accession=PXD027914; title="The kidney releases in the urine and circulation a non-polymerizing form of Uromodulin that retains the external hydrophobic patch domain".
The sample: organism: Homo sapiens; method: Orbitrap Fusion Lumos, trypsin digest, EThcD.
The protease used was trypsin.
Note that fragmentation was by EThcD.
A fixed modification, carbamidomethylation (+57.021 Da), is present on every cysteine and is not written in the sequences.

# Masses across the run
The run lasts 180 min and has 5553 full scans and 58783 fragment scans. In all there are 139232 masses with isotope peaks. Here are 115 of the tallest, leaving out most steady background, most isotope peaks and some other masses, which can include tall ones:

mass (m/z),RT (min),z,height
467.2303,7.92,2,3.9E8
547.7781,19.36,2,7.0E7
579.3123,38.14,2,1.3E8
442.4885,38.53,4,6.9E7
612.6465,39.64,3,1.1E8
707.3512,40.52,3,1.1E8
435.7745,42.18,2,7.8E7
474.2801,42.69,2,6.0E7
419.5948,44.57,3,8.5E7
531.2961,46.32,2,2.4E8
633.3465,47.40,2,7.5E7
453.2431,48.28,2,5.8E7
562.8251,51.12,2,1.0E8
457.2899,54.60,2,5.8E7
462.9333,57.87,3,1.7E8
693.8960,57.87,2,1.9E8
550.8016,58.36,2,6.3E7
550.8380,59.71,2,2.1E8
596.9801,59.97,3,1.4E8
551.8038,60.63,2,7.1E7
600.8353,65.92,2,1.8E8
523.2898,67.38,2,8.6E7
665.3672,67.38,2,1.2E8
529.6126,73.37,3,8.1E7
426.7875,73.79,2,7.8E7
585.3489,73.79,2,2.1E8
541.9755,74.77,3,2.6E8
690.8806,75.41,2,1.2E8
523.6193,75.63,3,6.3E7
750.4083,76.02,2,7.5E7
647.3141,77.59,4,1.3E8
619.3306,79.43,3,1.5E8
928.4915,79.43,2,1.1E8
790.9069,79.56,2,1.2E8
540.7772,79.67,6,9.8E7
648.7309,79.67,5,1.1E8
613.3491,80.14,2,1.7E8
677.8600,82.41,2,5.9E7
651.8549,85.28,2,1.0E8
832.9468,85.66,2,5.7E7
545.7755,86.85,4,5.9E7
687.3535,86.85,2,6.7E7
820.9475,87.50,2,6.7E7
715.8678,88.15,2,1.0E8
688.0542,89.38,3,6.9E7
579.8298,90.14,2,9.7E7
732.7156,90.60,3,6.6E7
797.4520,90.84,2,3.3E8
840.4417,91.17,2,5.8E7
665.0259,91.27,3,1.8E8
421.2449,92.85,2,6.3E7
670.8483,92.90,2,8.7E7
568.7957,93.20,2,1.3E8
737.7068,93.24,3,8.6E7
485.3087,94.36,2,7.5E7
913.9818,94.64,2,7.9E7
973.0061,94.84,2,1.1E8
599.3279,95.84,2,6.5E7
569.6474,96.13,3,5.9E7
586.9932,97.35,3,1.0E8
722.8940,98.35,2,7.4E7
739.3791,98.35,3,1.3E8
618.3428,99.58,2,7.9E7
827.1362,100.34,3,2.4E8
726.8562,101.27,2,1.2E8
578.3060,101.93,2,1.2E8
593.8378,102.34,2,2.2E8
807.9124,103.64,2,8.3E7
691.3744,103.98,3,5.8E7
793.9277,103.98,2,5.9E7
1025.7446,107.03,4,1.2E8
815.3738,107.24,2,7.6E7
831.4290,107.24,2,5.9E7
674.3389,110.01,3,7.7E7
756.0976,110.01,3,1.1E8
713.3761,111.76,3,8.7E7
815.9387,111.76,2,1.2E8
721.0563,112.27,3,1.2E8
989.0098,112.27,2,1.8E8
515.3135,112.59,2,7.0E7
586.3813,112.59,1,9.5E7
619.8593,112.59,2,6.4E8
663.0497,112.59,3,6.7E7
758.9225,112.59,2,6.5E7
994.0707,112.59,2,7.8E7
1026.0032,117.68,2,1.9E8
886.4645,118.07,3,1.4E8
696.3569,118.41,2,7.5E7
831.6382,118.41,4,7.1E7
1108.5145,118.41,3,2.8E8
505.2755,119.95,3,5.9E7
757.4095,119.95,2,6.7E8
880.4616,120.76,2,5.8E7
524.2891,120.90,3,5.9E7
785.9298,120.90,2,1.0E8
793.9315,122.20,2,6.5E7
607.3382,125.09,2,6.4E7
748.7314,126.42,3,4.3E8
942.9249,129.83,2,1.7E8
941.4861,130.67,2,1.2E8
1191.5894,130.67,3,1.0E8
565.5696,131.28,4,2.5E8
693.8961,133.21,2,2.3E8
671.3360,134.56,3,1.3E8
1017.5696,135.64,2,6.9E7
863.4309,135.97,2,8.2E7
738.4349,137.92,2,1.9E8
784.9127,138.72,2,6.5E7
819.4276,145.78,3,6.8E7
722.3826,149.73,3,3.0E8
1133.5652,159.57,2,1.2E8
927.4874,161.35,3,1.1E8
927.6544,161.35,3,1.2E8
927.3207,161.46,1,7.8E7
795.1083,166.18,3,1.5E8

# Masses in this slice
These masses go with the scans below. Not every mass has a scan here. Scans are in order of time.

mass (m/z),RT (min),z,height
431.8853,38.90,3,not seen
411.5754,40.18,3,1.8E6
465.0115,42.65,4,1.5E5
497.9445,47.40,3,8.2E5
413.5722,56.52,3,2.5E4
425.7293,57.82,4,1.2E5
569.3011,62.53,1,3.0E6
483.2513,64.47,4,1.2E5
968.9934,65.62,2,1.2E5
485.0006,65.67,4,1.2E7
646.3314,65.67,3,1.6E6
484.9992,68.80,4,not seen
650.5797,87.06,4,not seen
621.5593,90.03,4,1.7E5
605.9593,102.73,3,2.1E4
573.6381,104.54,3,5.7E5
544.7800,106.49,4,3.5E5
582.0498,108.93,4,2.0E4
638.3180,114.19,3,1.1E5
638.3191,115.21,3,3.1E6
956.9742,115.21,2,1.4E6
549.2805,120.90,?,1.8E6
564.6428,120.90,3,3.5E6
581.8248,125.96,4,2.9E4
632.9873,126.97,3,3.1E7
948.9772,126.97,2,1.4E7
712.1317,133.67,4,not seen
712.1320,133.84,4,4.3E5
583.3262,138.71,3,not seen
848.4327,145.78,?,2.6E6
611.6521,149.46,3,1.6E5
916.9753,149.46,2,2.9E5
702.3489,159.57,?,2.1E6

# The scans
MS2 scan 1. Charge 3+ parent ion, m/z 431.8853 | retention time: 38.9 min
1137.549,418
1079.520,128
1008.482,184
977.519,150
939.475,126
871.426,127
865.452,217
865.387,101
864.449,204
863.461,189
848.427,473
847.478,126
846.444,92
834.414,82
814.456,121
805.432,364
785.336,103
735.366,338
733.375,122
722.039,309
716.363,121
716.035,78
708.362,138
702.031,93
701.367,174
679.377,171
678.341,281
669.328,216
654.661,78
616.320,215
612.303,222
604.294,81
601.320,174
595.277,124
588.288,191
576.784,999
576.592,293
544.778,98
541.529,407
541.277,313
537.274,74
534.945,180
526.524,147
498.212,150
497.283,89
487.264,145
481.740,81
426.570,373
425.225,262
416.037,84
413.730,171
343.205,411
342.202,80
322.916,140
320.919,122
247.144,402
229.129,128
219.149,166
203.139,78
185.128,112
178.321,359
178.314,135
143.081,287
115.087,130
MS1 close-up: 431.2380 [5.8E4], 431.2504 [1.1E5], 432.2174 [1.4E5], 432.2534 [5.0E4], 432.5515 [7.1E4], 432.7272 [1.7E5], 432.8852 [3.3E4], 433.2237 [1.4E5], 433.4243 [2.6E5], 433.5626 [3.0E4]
Proposed peptides: unassigned

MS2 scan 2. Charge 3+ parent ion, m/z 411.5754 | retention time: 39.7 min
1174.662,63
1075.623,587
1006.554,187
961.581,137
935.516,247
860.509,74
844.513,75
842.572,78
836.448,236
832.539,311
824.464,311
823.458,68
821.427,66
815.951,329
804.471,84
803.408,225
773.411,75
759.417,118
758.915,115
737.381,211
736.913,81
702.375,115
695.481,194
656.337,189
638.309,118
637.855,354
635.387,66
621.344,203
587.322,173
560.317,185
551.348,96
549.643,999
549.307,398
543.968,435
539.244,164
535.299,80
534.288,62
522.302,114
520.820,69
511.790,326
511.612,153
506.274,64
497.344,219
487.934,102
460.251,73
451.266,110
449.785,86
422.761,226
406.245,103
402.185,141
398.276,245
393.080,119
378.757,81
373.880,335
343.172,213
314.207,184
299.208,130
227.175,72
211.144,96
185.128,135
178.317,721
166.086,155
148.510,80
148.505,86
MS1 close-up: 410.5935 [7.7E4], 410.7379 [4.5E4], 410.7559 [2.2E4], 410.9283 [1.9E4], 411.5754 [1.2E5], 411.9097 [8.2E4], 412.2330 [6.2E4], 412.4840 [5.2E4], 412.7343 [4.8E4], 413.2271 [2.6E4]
Proposed peptides:
  LPAVVVVHENR (prob. 0.99)
Fragment assignments: 211.144 is b2 | 299.208 is c3 | 373.880 is y10(3+) | 398.276 is c4 | 402.185 is z3 | 497.344 is c5 | 511.790 is y9(2+) | 539.244 is z4 | 560.317 is y10(2+) | 638.309 is z5 | 695.481 is c7 | 737.381 is z6 | 832.539 is c8 | 836.448 is z7 | 935.516 is z8 | 961.581 is c9 | 1006.554 is z9 | 1075.623 is c10

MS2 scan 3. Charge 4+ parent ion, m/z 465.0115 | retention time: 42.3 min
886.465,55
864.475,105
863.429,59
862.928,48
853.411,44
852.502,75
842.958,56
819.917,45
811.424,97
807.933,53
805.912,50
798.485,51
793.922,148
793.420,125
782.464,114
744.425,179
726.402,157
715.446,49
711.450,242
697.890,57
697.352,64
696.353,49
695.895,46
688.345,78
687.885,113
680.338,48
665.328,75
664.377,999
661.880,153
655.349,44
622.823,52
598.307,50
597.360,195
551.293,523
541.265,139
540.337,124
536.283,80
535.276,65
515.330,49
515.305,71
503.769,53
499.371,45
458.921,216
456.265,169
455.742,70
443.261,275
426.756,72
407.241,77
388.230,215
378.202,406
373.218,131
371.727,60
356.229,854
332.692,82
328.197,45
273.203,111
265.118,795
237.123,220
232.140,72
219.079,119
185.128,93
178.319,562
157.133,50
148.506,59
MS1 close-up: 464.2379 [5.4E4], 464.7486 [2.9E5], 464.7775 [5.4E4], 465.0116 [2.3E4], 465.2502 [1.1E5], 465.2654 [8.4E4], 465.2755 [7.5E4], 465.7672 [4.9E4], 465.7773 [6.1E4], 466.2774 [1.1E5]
Proposed peptides:
  RVLLDTHKVNEEYLK (prob. 0.99)
Fragment assignments: 273.203 is c2 | 407.241 is z3 | 426.756 is c7(2+) | 499.371 is c4 | 503.769 is z8(2+) | 535.276 is y4-NH3 | 536.283 is z4 | 540.337 is c9(2+) | 597.360 is c10(2+) | 622.823 is z10(2+) | 661.880 is c11(2+) | 665.328 is z5 | 680.338 is z11(2+) | 688.345 is y11(2+) | 715.446 is c6 | 726.402 is c12(2+) | 793.420 is z13(2+) | 793.922 is z13(2+) 13C | 807.933 is c13(2+) | 842.958 is z14(2+) | 852.502 is c7 | 864.475 is c14(2+)

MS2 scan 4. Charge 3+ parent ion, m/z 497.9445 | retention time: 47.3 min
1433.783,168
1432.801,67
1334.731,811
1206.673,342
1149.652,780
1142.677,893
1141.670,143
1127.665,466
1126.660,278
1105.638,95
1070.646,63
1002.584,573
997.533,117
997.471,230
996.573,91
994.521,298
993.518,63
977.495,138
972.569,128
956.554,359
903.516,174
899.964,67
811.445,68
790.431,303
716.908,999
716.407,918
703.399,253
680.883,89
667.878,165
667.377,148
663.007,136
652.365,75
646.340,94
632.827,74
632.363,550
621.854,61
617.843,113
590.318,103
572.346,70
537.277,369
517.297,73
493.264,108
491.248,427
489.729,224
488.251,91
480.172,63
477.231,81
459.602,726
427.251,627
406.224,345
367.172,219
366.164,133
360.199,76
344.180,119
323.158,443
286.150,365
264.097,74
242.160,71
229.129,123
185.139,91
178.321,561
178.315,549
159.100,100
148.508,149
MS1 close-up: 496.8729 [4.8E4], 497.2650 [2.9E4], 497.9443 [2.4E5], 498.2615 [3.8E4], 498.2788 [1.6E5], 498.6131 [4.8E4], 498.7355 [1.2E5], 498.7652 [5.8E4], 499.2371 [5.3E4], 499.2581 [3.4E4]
Proposed peptides:
  DPHGIRPIVFGQR (prob. 0.99)
Fragment assignments: 159.100 is z1 | 286.150 is y2-NH3 | 344.180 is z3 | 360.199 is y3 | 366.164 is c3-H | 367.172 is c3 | 427.251 is y11(3+) | 459.602 is y12(3+) | 491.248 is z4 | 537.277 is c5 | 590.318 is z5 | 632.363 is z11(2+) | 680.883 is z12(2+) | 703.399 is z6 | 790.431 is c7 | 903.516 is c8 | 956.554 is z8 | 972.569 is y8 | 1002.584 is c9 | 1070.646 is z9+H | 1126.660 is z10 | 1127.665 is z10+H | 1142.677 is y10 | 1149.652 is c10 | 1206.673 is c11 | 1334.731 is c12

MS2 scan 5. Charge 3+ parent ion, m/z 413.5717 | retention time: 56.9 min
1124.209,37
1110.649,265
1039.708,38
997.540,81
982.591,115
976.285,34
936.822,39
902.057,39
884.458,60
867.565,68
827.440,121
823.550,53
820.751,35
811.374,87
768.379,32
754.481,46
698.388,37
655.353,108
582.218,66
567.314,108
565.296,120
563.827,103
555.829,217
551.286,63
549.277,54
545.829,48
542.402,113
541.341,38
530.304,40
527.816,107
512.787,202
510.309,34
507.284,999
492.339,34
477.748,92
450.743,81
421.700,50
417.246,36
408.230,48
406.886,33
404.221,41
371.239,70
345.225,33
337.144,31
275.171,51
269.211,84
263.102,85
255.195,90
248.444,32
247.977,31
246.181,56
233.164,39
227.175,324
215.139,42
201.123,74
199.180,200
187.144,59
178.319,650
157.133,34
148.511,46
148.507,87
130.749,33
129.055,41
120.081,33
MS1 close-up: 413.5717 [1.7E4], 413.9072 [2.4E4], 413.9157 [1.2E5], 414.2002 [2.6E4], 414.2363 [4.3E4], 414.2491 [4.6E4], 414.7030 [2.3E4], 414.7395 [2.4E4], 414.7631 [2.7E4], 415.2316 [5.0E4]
Proposed peptides: unidentified

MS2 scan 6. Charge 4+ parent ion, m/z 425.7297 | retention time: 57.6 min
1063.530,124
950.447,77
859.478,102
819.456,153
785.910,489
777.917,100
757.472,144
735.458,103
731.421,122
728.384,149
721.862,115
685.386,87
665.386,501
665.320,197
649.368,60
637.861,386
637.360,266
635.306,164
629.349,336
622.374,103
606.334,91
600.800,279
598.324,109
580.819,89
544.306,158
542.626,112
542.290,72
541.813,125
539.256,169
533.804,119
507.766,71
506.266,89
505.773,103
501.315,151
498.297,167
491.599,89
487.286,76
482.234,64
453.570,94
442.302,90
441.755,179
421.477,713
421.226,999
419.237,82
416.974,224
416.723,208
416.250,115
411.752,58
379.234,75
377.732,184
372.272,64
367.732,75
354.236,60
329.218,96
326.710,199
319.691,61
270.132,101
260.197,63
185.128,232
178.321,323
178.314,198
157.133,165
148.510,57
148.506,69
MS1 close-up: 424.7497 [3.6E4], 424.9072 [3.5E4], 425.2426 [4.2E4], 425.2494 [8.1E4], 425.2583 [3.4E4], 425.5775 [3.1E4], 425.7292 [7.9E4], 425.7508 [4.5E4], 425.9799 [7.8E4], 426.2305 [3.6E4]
Proposed peptides:
  EVLM(ox)ESIDIHELKK (prob. 0.99)
Fragment assignments: 260.197 is z2+H | 319.691 is z5(2+) | 372.272 is z3 | 421.226 is precursor-H2O(4+) | 421.477 is precursor-H2O(4+) 13C | 441.755 is y7(2+) | 453.570 is y11(3+) | 498.297 is y8(2+) | 501.315 is z4 | 506.266 is c4 | 533.804 is z9(2+) | 541.813 is y9(2+) | 598.324 is z10(2+) | 600.800 is c10(2+) | 606.334 is y10(2+) | 635.306 is c5 | 637.360 is y5-NH3 | 665.320 is c11(2+) | 721.862 is c12(2+) | 728.384 is z12(2+) | 777.917 is z13(2+) | 785.910 is c13(2+) | 950.447 is c8 | 1063.530 is c9

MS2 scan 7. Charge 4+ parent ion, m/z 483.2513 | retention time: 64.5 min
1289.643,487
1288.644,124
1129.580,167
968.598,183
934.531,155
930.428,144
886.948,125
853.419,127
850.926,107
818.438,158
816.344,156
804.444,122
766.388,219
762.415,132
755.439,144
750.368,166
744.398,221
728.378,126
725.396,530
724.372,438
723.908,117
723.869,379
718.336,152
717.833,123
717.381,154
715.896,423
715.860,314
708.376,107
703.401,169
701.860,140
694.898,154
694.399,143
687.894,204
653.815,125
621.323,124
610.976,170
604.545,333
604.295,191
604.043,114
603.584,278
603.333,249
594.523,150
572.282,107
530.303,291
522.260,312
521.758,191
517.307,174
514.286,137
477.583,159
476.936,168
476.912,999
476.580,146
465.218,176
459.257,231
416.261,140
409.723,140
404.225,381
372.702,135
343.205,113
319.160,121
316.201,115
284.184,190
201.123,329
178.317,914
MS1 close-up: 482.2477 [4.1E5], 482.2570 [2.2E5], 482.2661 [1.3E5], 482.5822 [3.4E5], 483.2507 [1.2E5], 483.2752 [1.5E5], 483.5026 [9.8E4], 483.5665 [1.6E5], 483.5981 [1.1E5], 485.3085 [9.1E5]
Proposed peptides:
  VGGLVFGDNEHYEIKPR (prob. 0.90)
Fragment assignments: 610.976 is y16(3+) | 717.833 is c13(2+) | 718.336 is c13(2+) 13C | 762.415 is c8 | 850.926 is z14(2+) | 886.948 is c16(2+)

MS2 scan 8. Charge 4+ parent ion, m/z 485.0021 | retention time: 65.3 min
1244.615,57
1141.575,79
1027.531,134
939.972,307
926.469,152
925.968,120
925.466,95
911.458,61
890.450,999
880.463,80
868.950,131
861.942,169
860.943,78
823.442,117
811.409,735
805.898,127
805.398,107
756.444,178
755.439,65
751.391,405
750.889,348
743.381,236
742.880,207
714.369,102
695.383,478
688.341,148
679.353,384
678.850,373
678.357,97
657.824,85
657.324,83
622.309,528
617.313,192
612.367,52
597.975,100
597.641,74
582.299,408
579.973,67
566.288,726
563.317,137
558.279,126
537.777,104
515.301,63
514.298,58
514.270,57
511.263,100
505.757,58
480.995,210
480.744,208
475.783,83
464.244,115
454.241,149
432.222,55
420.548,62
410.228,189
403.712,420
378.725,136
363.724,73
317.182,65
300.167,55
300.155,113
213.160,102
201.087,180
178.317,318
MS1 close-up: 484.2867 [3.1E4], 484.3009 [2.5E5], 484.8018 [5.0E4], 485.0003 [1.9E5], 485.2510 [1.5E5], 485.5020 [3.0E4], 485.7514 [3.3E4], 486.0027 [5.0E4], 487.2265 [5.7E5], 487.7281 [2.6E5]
Proposed peptides:
  AEVHGALQGFNSFHPIGR (prob. 0.99)
Fragment assignments: 201.087 is b2 | 300.155 is b3 | 317.182 is c3 | 403.712 is b8(2+) | 420.548 is y11(3+) | 432.222 is b9(2+) | 454.241 is c4 | 464.244 is y8(2+) | 480.744 is precursor-NH3(4+) | 480.995 is precursor-NH3(4+) 13C | 505.757 is b10(2+) | 511.263 is c5 | 514.270 is c10(2+) | 537.777 is y9(2+) | 558.279 is z10(2+) | 563.317 is z5 | 566.288 is y10(2+) | 582.299 is c6 | 617.313 is z17(3+) | 622.309 is z11(2+) | 678.357 is b7 | 678.850 is z12(2+) | 679.353 is z12(2+) 13C | 688.341 is c13(2+) | 695.383 is c7 | 714.369 is z13(2+) | 742.880 is z14(2+) | 743.381 is z14(2+) 13C | 750.889 is y14(2+) | 751.391 is y14(2+) 13C | 805.398 is c15(2+) | 805.898 is c15(2+) 13C | 811.409 is z15(2+) | 823.442 is c8 | 860.943 is z16(2+) | 861.942 is c16(2+) | 868.950 is y16(2+) | 880.463 is c9 | 890.450 is c17(2+) | 911.458 is z8 | 925.466 is z17(2+) | 925.968 is z17(2+) 13C | 926.469 is z17(2+) 13C2 | 1027.531 is c10 | 1141.575 is c11 | 1244.615 is z11+H

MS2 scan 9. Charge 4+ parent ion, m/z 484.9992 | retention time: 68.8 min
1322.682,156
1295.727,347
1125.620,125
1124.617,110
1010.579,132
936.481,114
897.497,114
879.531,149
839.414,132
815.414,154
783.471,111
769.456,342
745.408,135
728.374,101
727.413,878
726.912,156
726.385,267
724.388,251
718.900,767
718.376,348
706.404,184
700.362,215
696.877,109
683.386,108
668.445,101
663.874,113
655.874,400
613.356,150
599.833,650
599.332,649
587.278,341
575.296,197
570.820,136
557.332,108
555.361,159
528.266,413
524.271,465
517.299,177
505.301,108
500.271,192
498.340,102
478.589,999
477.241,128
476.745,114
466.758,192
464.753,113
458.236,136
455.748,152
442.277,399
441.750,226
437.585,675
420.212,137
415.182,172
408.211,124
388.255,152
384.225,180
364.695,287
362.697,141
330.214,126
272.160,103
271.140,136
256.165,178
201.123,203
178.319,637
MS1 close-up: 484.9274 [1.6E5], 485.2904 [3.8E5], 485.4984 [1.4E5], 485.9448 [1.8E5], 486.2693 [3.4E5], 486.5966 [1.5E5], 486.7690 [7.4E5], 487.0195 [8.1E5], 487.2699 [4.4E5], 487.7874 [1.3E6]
Proposed peptides:
  AEVHGALQGFNSFHPIGR (prob. 0.60)
Fragment assignments: 272.160 is a3 | 330.214 is z3+H | 442.277 is y4 | 458.236 is y12(3+)
Probable second peptide in the scan: KLEELDSLDYVK (3+, m/z 484.59): 500.271 is b4 | 524.271 is y4 | 613.356 is b5 | 724.388 is y6 | 815.414 is b7 | 839.414 is y7

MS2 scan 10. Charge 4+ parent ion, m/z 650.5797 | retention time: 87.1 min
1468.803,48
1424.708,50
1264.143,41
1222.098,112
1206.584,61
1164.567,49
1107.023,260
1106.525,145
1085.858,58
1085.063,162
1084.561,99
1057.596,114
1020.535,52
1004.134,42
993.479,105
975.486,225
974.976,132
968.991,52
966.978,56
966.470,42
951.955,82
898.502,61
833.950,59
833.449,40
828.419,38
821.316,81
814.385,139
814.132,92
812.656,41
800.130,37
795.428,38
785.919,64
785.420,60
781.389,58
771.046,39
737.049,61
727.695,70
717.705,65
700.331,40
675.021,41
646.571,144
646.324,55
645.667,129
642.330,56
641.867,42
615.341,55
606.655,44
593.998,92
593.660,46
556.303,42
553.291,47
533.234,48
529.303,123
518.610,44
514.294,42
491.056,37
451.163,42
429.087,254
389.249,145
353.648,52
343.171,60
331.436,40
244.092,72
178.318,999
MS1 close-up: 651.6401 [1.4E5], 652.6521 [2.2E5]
Proposed peptides:
  TAAKEPVKNADLWQLLDEQCNR (prob. 0.99)
Fragment assignments: 353.648 is y5(2+) | 389.249 is c4 | 514.294 is c10(2+) | 593.660 is b16(3+) | 593.998 is b16(3+) 13C | 615.341 is c6 | 646.324 is precursor-NH3(4+) | 646.571 is precursor-NH3(4+) 13C | 675.021 is b18(3+) | 717.705 is b19(3+) | 771.046 is b20(3+) | 785.420 is c14(2+) | 785.919 is c14(2+) 13C | 821.316 is y6 | 833.449 is b15(2+) | 833.950 is b15(2+) 13C | 898.502 is c16(2+) | 951.955 is y15(2+) | 993.479 is z16(2+) | 1020.535 is c18(2+) | 1084.561 is c19(2+) | 1085.063 is c19(2+) 13C | 1106.525 is z18(2+) | 1107.023 is z18(2+) 13C

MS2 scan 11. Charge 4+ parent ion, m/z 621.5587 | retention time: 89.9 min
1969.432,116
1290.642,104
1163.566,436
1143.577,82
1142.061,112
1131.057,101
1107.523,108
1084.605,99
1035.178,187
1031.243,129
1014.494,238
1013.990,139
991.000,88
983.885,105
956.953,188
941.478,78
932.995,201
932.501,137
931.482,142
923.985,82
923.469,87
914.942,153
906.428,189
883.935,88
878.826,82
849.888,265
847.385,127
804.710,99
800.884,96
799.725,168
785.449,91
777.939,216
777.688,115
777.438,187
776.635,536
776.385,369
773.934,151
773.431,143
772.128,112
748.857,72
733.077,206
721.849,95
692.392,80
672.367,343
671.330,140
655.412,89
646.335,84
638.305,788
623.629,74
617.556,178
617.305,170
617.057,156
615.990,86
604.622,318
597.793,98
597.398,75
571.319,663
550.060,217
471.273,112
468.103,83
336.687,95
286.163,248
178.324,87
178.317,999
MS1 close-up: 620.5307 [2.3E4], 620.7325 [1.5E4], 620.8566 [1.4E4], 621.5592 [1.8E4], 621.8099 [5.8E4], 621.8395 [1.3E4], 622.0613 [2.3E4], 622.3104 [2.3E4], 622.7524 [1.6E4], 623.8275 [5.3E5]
Proposed peptides:
  AHAYCAVGHPLFTASDITPDALR (prob. 0.99)
Fragment assignments: 286.163 is y5(2+) | 336.687 is y6(2+) | 571.319 is y5 | 597.793 is c11(2+) | 604.622 is b17(3+) | 617.057 is precursor-H2O(4+) | 617.305 is precursor-NH3(4+) | 617.556 is precursor-NH3(4+) 13C | 638.305 is b18(3+) | 671.330 is c12(2+) | 672.367 is y6 | 721.849 is c13(2+) | 748.857 is b14(2+) | 785.449 is y7 | 800.884 is c15(2+) | 847.385 is c8 | 849.888 is b16(2+) | 906.428 is b17(2+) | 914.942 is c17(2+) | 956.953 is b18(2+) | 1013.990 is c19(2+) | 1014.494 is c19(2+) 13C | 1143.577 is z11 | 1163.566 is c22(2+) | 1290.642 is z12

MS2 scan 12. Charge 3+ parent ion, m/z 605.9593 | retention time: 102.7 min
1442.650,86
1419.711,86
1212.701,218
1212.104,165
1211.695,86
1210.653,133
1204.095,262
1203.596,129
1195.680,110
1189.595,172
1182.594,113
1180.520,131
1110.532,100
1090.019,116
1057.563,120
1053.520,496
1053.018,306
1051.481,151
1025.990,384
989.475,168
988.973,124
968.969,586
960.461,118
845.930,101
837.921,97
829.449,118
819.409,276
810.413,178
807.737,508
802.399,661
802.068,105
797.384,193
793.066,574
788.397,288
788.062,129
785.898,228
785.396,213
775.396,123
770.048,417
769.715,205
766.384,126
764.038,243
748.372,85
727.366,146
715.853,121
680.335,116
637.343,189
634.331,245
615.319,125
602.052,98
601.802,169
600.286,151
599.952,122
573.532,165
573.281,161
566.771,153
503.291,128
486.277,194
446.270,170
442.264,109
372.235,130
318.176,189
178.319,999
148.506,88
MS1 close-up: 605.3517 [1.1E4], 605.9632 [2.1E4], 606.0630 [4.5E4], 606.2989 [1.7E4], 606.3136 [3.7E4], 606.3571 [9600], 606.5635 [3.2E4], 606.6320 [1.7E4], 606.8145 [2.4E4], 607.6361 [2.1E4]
Proposed peptides:
  DMTNPAEKFEYVFPK (prob. 0.90)
Fragment assignments: 599.952 is precursor-H2O(3+) | 600.286 is precursor-H2O(3+) 13C | 637.343 is z5 | 766.384 is z6 | 785.396 is y13(2+) | 785.898 is y13(2+) 13C | 1051.481 is c9 | 1057.563 is y8 | 1180.520 is c10 | 1442.650 is c12

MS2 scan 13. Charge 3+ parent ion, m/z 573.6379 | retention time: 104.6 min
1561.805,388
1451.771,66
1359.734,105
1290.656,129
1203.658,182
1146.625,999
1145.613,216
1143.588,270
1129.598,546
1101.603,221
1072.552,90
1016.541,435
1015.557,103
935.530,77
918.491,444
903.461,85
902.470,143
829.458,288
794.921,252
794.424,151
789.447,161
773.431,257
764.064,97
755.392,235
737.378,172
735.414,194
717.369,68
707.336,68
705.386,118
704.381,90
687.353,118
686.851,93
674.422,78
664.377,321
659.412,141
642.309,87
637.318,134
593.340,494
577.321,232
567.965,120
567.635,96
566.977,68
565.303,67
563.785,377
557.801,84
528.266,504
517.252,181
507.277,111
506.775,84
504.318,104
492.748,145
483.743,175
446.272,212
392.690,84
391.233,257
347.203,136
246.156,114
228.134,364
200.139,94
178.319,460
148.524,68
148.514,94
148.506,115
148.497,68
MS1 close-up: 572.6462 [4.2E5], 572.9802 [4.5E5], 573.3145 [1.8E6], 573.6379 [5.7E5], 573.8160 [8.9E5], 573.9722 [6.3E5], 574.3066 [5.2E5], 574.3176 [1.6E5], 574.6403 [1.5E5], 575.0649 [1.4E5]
Proposed peptides:
  NHFTNVASLAAFVTAR (prob. 0.99)
Fragment assignments: 246.156 is y2 | 347.203 is y3 | 392.690 is b7(2+) | 446.272 is y4 | 483.743 is b9-H2O(2+) | 492.748 is b9(2+) | 517.252 is c4 | 528.266 is b10(2+) | 563.785 is b11(2+) | 567.635 is precursor-H2O(3+) | 567.965 is precursor-NH3(3+) | 577.321 is z5 | 593.340 is y5 | 637.318 is b12(2+) | 664.377 is y6 | 686.851 is b13(2+) | 687.353 is b13(2+) 13C | 735.414 is y7 | 737.378 is b14(2+) | 794.424 is y15-NH3(2+) | 794.921 is z15(2+) | 935.530 is y9 | 1072.552 is c10 | 1143.588 is c11 | 1203.658 is z12 | 1290.656 is c12 | 1451.771 is z14 | 1561.805 is c15
Probable second peptide in the scan: NLEDGLLPFK (2+, m/z 573.31): 228.134 is b2 | 391.233 is y3 | 504.318 is y4 | 642.309 is b6 | 674.422 is y6 | 755.392 is b7 | 789.447 is y7 | 918.491 is y8

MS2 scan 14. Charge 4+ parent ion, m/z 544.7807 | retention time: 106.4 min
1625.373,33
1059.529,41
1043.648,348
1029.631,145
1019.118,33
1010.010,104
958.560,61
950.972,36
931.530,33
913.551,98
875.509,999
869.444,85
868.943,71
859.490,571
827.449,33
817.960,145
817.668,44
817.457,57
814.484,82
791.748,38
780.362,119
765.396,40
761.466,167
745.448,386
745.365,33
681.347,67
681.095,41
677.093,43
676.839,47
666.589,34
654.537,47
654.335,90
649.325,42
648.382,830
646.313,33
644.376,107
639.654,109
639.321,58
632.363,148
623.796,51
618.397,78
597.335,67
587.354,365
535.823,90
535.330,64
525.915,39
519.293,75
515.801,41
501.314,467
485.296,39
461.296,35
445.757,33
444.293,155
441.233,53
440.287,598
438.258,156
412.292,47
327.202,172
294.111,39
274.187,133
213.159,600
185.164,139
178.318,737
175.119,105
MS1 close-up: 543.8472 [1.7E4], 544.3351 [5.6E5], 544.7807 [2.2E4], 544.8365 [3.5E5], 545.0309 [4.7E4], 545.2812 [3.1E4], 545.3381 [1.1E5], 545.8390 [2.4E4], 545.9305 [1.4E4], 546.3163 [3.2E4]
Proposed peptides: unidentified

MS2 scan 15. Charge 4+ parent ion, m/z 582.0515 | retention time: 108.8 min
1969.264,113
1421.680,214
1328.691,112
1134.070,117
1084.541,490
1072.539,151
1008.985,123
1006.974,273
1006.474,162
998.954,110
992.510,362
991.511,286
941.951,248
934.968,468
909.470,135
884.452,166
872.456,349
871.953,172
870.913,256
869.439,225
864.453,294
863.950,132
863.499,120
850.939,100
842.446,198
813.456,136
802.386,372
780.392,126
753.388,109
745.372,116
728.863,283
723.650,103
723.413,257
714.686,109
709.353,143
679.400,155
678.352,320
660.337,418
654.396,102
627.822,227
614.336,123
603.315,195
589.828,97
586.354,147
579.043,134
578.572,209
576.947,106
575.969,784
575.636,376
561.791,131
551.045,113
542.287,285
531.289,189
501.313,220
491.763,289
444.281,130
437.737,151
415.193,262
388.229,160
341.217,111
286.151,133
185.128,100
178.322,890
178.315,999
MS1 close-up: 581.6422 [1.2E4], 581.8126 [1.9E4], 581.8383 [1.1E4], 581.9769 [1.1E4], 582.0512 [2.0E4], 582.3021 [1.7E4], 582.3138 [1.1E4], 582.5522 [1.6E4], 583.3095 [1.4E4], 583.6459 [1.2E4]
Proposed peptides:
  IAIEAAHADYWYKYVGLEGR (prob. 0.90)
Fragment assignments: 185.128 is b2 | 444.281 is c4 | 531.289 is y5 | 586.354 is c6 | 614.336 is z6 | 627.822 is z10(2+) | 709.353 is z11(2+) | 723.413 is c7 | 802.386 is z13(2+) | 870.913 is z14(2+) | 909.470 is c9 | 934.968 is c16(2+) | 941.951 is z16(2+) | 991.511 is c17(2+) | 1006.474 is z17(2+) | 1006.974 is z17(2+) 13C | 1072.539 is c10 | 1084.541 is c19(2+) | 1421.680 is c12

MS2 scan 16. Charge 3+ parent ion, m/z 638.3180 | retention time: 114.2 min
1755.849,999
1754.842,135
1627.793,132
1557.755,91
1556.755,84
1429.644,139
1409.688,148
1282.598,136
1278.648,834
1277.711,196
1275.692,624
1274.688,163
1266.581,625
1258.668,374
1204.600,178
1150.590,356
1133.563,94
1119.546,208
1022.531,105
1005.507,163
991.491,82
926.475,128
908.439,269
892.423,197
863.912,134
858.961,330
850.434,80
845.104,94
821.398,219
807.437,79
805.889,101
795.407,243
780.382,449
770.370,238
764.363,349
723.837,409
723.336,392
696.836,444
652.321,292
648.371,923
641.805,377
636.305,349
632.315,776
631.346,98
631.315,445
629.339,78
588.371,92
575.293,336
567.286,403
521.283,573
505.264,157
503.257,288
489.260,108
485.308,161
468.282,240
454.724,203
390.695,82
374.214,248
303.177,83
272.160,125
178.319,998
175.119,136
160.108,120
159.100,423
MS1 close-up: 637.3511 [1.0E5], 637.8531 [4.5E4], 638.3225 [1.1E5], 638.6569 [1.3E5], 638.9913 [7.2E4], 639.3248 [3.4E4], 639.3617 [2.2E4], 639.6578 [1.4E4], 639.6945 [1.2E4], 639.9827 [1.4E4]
Proposed peptides:
  LGTPVYM(ox)QVQQMFAQR (prob. 0.99)
Fragment assignments: 159.100 is z1 | 175.119 is y1 | 272.160 is b3 | 303.177 is y2 | 374.214 is y3 | 390.695 is y6(2+) | 454.724 is y7(2+) | 468.282 is b5 | 485.308 is c5 | 505.264 is z4 | 521.283 is y4 | 631.346 is b6 | 632.315 is precursor-H2O(3+) | 636.305 is z5 | 641.805 is y10(2+) | 648.371 is c6 | 652.321 is y5 | 723.336 is y11(2+) | 723.837 is y11(2+) 13C | 764.363 is z6 | 780.382 is y6 | 795.407 is c7 | 821.398 is y13(2+) | 863.912 is z14(2+) | 892.423 is z7 | 908.439 is y7 | 991.491 is z8 | 1005.507 is b9 | 1022.531 is c9 | 1119.546 is z9 | 1133.563 is b10 | 1150.590 is c10 | 1266.581 is z10 | 1278.648 is c11 | 1282.598 is y10 | 1409.688 is c12 | 1429.644 is z11 | 1556.755 is c13 | 1557.755 is c13 13C | 1627.793 is c14 | 1754.842 is c15-H | 1755.849 is c15

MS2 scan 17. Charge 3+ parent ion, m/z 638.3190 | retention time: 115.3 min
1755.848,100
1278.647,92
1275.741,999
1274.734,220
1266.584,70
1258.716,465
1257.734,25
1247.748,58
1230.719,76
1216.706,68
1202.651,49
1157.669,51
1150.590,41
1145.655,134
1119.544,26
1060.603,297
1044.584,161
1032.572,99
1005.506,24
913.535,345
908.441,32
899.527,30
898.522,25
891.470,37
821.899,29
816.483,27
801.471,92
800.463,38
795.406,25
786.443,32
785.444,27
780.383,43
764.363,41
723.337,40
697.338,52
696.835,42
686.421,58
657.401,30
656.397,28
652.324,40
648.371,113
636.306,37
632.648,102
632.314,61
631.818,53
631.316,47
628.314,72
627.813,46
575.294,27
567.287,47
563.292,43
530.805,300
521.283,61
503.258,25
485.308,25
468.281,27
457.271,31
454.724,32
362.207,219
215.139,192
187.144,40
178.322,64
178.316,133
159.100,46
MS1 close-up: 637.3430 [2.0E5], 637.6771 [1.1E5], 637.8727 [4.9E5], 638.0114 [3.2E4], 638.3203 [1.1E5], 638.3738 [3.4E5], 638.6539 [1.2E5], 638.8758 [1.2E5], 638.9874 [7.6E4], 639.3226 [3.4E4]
The same precursor as scan 16. Recurring here: that scan's y7, y7(2+), y11(2+), z1, z5, z6, z9 and z10.
Proposed peptides:
  LGTPVYM(ox)QVQQMFAQR (prob. 0.98)
Fragment assignments: 159.100 is z1 | 454.724 is y7(2+) | 468.281 is b5 | 485.308 is c5 | 521.283 is y4 | 632.314 is precursor-H2O(3+) | 632.648 is precursor-NH3(3+) | 636.306 is z5 | 648.371 is c6 | 652.324 is y5 | 723.337 is y11(2+) | 764.363 is z6 | 780.383 is y6 | 795.406 is c7 | 908.441 is y7 | 1005.506 is b9 | 1119.544 is z9 | 1150.590 is c10 | 1266.584 is z10 | 1278.647 is c11 | 1755.848 is c15
Probable second peptide in the scan: TLFPNVIETLK (2+, m/z 637.87): 215.139 is b2 | 362.207 is b3 | 816.483 is y7 | 913.535 is y8 | 1060.603 is y9

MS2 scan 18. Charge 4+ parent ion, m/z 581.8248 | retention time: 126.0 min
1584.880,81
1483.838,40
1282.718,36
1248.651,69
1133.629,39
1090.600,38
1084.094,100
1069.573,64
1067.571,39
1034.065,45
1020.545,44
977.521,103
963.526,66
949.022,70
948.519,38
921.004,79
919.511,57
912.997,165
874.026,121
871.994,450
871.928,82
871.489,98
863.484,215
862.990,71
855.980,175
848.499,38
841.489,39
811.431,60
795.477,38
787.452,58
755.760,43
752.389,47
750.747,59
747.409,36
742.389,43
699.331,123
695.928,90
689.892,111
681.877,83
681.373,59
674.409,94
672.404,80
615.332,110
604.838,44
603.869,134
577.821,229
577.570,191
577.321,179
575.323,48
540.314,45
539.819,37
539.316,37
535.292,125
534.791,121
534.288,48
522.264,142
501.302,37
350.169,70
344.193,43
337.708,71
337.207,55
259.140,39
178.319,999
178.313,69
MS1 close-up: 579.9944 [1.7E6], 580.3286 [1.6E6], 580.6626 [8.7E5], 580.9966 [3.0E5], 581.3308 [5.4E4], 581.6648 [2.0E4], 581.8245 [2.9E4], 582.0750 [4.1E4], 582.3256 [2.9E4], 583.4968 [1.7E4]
Proposed peptides:
  QLIEHLPDGLDILVHNAGITR (prob. 0.99)
Fragment assignments: 259.140 is y2-NH3 | 501.302 is c4 | 539.316 is z10(2+) | 539.819 is z10(2+) 13C | 577.321 is precursor-H2O(4+) | 577.570 is precursor-NH3(4+) | 577.821 is precursor-NH3(4+) 13C | 604.838 is y11(2+) | 615.332 is z6 | 681.373 is c12(2+) | 681.877 is z13(2+) | 689.892 is y13(2+) | 747.409 is y14(2+) | 752.389 is z7 | 787.452 is c14(2+) | 848.499 is c7 | 855.980 is c15(2+) | 912.997 is c16(2+) | 921.004 is y17(2+) | 948.519 is c17(2+) | 949.022 is c17(2+) 13C | 963.526 is c8 | 977.521 is z18(2+) | 1020.545 is c9 | 1034.065 is z19(2+) | 1084.094 is c20(2+) | 1090.600 is z20(2+) | 1133.629 is c10 | 1248.651 is c11

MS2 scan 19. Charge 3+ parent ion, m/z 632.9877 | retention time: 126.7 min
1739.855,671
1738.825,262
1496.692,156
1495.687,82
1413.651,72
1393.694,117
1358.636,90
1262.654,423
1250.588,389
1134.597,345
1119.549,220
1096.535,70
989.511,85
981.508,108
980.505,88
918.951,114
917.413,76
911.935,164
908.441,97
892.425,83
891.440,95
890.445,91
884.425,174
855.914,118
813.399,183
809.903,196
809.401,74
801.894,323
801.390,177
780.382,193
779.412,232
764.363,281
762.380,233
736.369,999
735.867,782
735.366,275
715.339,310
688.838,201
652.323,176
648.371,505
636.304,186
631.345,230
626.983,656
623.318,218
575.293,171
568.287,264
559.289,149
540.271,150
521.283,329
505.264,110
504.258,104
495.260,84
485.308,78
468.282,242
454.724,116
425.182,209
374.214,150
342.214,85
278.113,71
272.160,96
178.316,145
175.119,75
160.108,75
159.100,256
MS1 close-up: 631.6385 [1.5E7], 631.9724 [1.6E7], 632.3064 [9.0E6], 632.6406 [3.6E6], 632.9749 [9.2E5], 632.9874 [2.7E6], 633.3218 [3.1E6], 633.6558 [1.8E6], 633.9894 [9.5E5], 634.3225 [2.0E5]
Relative to scan 16, the neutral mass is about 15.99 Da lighter. The peaks in common include scan 16's y7, y7(2+), z1, z4, z5, z6, z7 and z9. Moved by the same mass: that scan's b9 to 989.511, c7 to 779.412, c10 to 1134.597, c11 to 1262.654, c12 to 1393.694.
Proposed peptides:
  LGTPVYMQVQQMFAQR (prob. 0.99)
Fragment assignments: 159.100 is z1 | 175.119 is y1 | 272.160 is b3 | 374.214 is y3 | 454.724 is y7(2+) | 468.282 is b5 | 485.308 is c5 | 504.258 is y8(2+) | 505.264 is z4 | 521.283 is y4 | 568.287 is y9(2+) | 626.983 is precursor-H2O(3+) | 631.345 is b6 | 636.304 is z5 | 648.371 is c6 | 652.323 is y5 | 715.339 is y11(2+) | 762.380 is b7 | 764.363 is z6 | 779.412 is c7 | 780.382 is y6 | 813.399 is y13(2+) | 855.914 is z14(2+) | 884.425 is z15(2+) | 890.445 is b8 | 892.425 is z7 | 908.441 is y7 | 989.511 is b9 | 1119.549 is z9 | 1134.597 is c10 | 1250.588 is z10 | 1262.654 is c11 | 1393.694 is c12 | 1413.651 is z11 | 1739.855 is c15

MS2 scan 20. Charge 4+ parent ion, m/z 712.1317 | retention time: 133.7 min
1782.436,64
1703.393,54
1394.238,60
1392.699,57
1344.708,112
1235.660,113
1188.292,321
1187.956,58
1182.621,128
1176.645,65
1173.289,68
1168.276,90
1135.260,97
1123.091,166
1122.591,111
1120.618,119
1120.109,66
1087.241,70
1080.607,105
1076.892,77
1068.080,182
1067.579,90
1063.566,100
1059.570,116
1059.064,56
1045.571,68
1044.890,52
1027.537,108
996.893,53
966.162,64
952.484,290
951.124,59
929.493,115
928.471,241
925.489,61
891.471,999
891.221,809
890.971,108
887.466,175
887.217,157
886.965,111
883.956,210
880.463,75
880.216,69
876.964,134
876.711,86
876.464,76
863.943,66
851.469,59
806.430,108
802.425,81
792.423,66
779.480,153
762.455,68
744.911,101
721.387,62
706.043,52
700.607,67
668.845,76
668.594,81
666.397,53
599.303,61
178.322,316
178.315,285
Proposed peptides:
  DYQALLASIKDRPDYHVIQTVMLR (prob. 0.99)
Fragment assignments: 706.043 is c18(3+) | 721.387 is c6 | 744.911 is c13(2+) | 792.423 is c7 | 802.425 is c14(2+) | 806.430 is z13(2+) | 863.943 is z14(2+) | 883.956 is c15(2+) | 952.484 is c16(2+) | 1027.537 is y17-NH3(2+) | 1063.566 is z18(2+) | 1080.607 is z9 | 1120.109 is z19(2+) | 1120.618 is z19(2+) 13C | 1122.591 is c19(2+) | 1123.091 is c19(2+) 13C | 1176.645 is z20(2+) | 1235.660 is c11 | 1344.708 is c23(2+)

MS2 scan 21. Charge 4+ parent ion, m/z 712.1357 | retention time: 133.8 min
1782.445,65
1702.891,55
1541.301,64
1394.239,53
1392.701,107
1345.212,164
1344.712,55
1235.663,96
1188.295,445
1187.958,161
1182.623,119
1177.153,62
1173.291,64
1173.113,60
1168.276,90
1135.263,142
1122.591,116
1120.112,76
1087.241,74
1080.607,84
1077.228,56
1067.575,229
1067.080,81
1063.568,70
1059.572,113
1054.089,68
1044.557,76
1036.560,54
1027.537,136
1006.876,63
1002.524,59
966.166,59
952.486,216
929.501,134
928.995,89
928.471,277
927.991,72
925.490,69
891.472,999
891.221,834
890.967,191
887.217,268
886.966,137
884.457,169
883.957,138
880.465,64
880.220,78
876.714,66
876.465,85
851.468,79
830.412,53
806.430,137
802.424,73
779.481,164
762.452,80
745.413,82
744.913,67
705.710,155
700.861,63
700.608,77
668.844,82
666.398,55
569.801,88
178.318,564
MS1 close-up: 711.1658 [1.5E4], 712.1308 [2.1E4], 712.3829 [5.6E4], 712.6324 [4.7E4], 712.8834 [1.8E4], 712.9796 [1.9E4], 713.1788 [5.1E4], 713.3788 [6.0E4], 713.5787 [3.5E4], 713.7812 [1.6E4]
Same precursor as scan 20 and at about the same time. The peaks in common include that scan's c15(2+), c16(2+), c19(2+), c23(2+), z9, z13(2+), z18(2+) and z19(2+).
Proposed peptides:
  DYQALLASIKDRPDYHVIQTVMLR (prob. 0.90)
Fragment assignments: 744.913 is c13(2+) | 745.413 is c13(2+) 13C | 802.424 is c14(2+) | 806.430 is z13(2+) | 883.957 is c15(2+) | 884.457 is c15(2+) 13C | 927.991 is z15(2+) | 952.486 is c16(2+) | 1027.537 is y17-NH3(2+) | 1063.568 is z18(2+) | 1080.607 is z9 | 1120.112 is z19(2+) | 1122.591 is c19(2+) | 1173.113 is c20(2+) | 1235.663 is c11 | 1344.712 is c23(2+) | 1345.212 is c23(2+) 13C

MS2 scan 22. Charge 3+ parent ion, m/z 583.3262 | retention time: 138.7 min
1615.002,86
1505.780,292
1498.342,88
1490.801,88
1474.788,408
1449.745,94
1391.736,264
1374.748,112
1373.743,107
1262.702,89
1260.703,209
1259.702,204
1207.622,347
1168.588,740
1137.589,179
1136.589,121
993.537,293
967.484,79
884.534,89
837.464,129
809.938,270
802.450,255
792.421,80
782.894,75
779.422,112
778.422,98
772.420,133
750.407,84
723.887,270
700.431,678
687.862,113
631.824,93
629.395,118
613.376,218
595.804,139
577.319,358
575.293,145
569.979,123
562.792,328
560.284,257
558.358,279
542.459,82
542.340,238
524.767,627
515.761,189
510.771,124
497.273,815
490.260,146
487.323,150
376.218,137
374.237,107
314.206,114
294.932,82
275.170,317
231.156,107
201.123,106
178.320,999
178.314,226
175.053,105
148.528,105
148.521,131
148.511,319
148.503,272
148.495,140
Proposed peptides:
  EKTNFLDTVAAALNLK (prob. 0.99)
Fragment assignments: 201.123 is internal TV | 275.170 is c2 | 374.237 is y3 | 376.218 is c3 | 487.323 is y4 | 490.260 is c4 | 515.761 is b9-H2O(2+) | 524.767 is b9(2+) | 542.340 is z5 | 558.358 is y5 | 560.284 is b10(2+) | 577.319 is precursor-H2O(3+) | 595.804 is b11(2+) | 613.376 is z6 | 629.395 is y6 | 687.862 is b13(2+) | 700.431 is y7 | 750.407 is c6 | 792.421 is b15-H2O(2+) | 809.938 is c15(2+) | 884.534 is z9 | 1136.589 is c10 | 1207.622 is c11 | 1259.702 is z12 | 1260.703 is z12 13C | 1373.743 is z13 | 1374.748 is z13+H | 1391.736 is c13 | 1474.788 is z14 | 1490.801 is y14 | 1505.780 is c14

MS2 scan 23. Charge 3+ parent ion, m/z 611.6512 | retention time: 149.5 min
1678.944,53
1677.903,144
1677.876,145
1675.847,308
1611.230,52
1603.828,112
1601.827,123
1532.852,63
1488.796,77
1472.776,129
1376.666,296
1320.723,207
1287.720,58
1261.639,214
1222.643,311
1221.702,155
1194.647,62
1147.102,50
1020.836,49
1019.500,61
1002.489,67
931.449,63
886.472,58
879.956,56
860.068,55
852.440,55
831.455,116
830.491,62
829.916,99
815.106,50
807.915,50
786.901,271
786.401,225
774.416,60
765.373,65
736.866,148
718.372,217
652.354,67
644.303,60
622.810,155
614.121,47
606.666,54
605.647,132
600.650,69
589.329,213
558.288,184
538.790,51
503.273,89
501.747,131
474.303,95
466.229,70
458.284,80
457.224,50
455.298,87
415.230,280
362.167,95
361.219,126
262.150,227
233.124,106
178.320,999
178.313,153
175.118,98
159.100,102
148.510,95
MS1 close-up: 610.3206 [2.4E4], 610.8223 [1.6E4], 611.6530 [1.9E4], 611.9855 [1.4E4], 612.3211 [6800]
Proposed peptides:
  TGGEWISSLALEDLVSR (prob. 0.99)
Fragment assignments: 159.100 is z1 | 175.118 is y1 | 233.124 is c3 | 262.150 is y2 | 361.219 is y3 | 362.167 is c4 | 458.284 is z4 | 474.303 is y4 | 589.329 is y5 | 605.647 is precursor-H2O(3+) | 644.303 is b6 | 718.372 is y6 | 831.455 is y7 | 886.472 is z8 | 931.449 is b9 | 1002.489 is b10 | 1261.639 is c12 | 1287.720 is z12+H | 1376.666 is c13 | 1472.776 is z13 | 1488.796 is y13 | 1601.827 is z14 | 1675.847 is c16

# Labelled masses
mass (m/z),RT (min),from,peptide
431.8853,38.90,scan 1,no label
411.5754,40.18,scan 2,LPAVVVVHENR
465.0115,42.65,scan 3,RVLLDTHKVNEEYLK
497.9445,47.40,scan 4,DPHGIRPIVFGQR
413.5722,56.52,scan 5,no label
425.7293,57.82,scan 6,EVLM(ox)ESIDIHELKK
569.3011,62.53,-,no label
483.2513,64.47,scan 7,VGGLVFGDNEHYEIKPR
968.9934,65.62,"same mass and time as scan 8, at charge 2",AEVHGALQGFNSFHPIGR
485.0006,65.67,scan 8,AEVHGALQGFNSFHPIGR
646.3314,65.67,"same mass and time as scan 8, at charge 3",AEVHGALQGFNSFHPIGR
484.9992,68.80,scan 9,AEVHGALQGFNSFHPIGR (uncertain)
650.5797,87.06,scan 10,TAAKEPVKNADLWQLLDEQCNR
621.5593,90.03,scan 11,AHAYCAVGHPLFTASDITPDALR
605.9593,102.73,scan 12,DMTNPAEKFEYVFPK
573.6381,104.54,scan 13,NHFTNVASLAAFVTAR
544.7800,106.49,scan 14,no label
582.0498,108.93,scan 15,IAIEAAHADYWYKYVGLEGR
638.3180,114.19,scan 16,LGTPVYM(ox)QVQQMFAQR
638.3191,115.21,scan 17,LGTPVYM(ox)QVQQMFAQR
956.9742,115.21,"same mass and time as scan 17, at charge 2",LGTPVYM(ox)QVQQMFAQR
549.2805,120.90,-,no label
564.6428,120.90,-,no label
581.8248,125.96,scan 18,QLIEHLPDGLDILVHNAGITR
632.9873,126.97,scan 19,LGTPVYMQVQQMFAQR
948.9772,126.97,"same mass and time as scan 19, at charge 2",LGTPVYMQVQQMFAQR
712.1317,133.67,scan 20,DYQALLASIKDRPDYHVIQTVMLR
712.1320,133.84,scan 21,DYQALLASIKDRPDYHVIQTVMLR
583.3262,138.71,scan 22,EKTNFLDTVAAALNLK
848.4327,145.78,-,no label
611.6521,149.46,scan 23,TGGEWISSLALEDLVSR
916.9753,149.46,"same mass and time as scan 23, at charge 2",TGGEWISSLALEDLVSR
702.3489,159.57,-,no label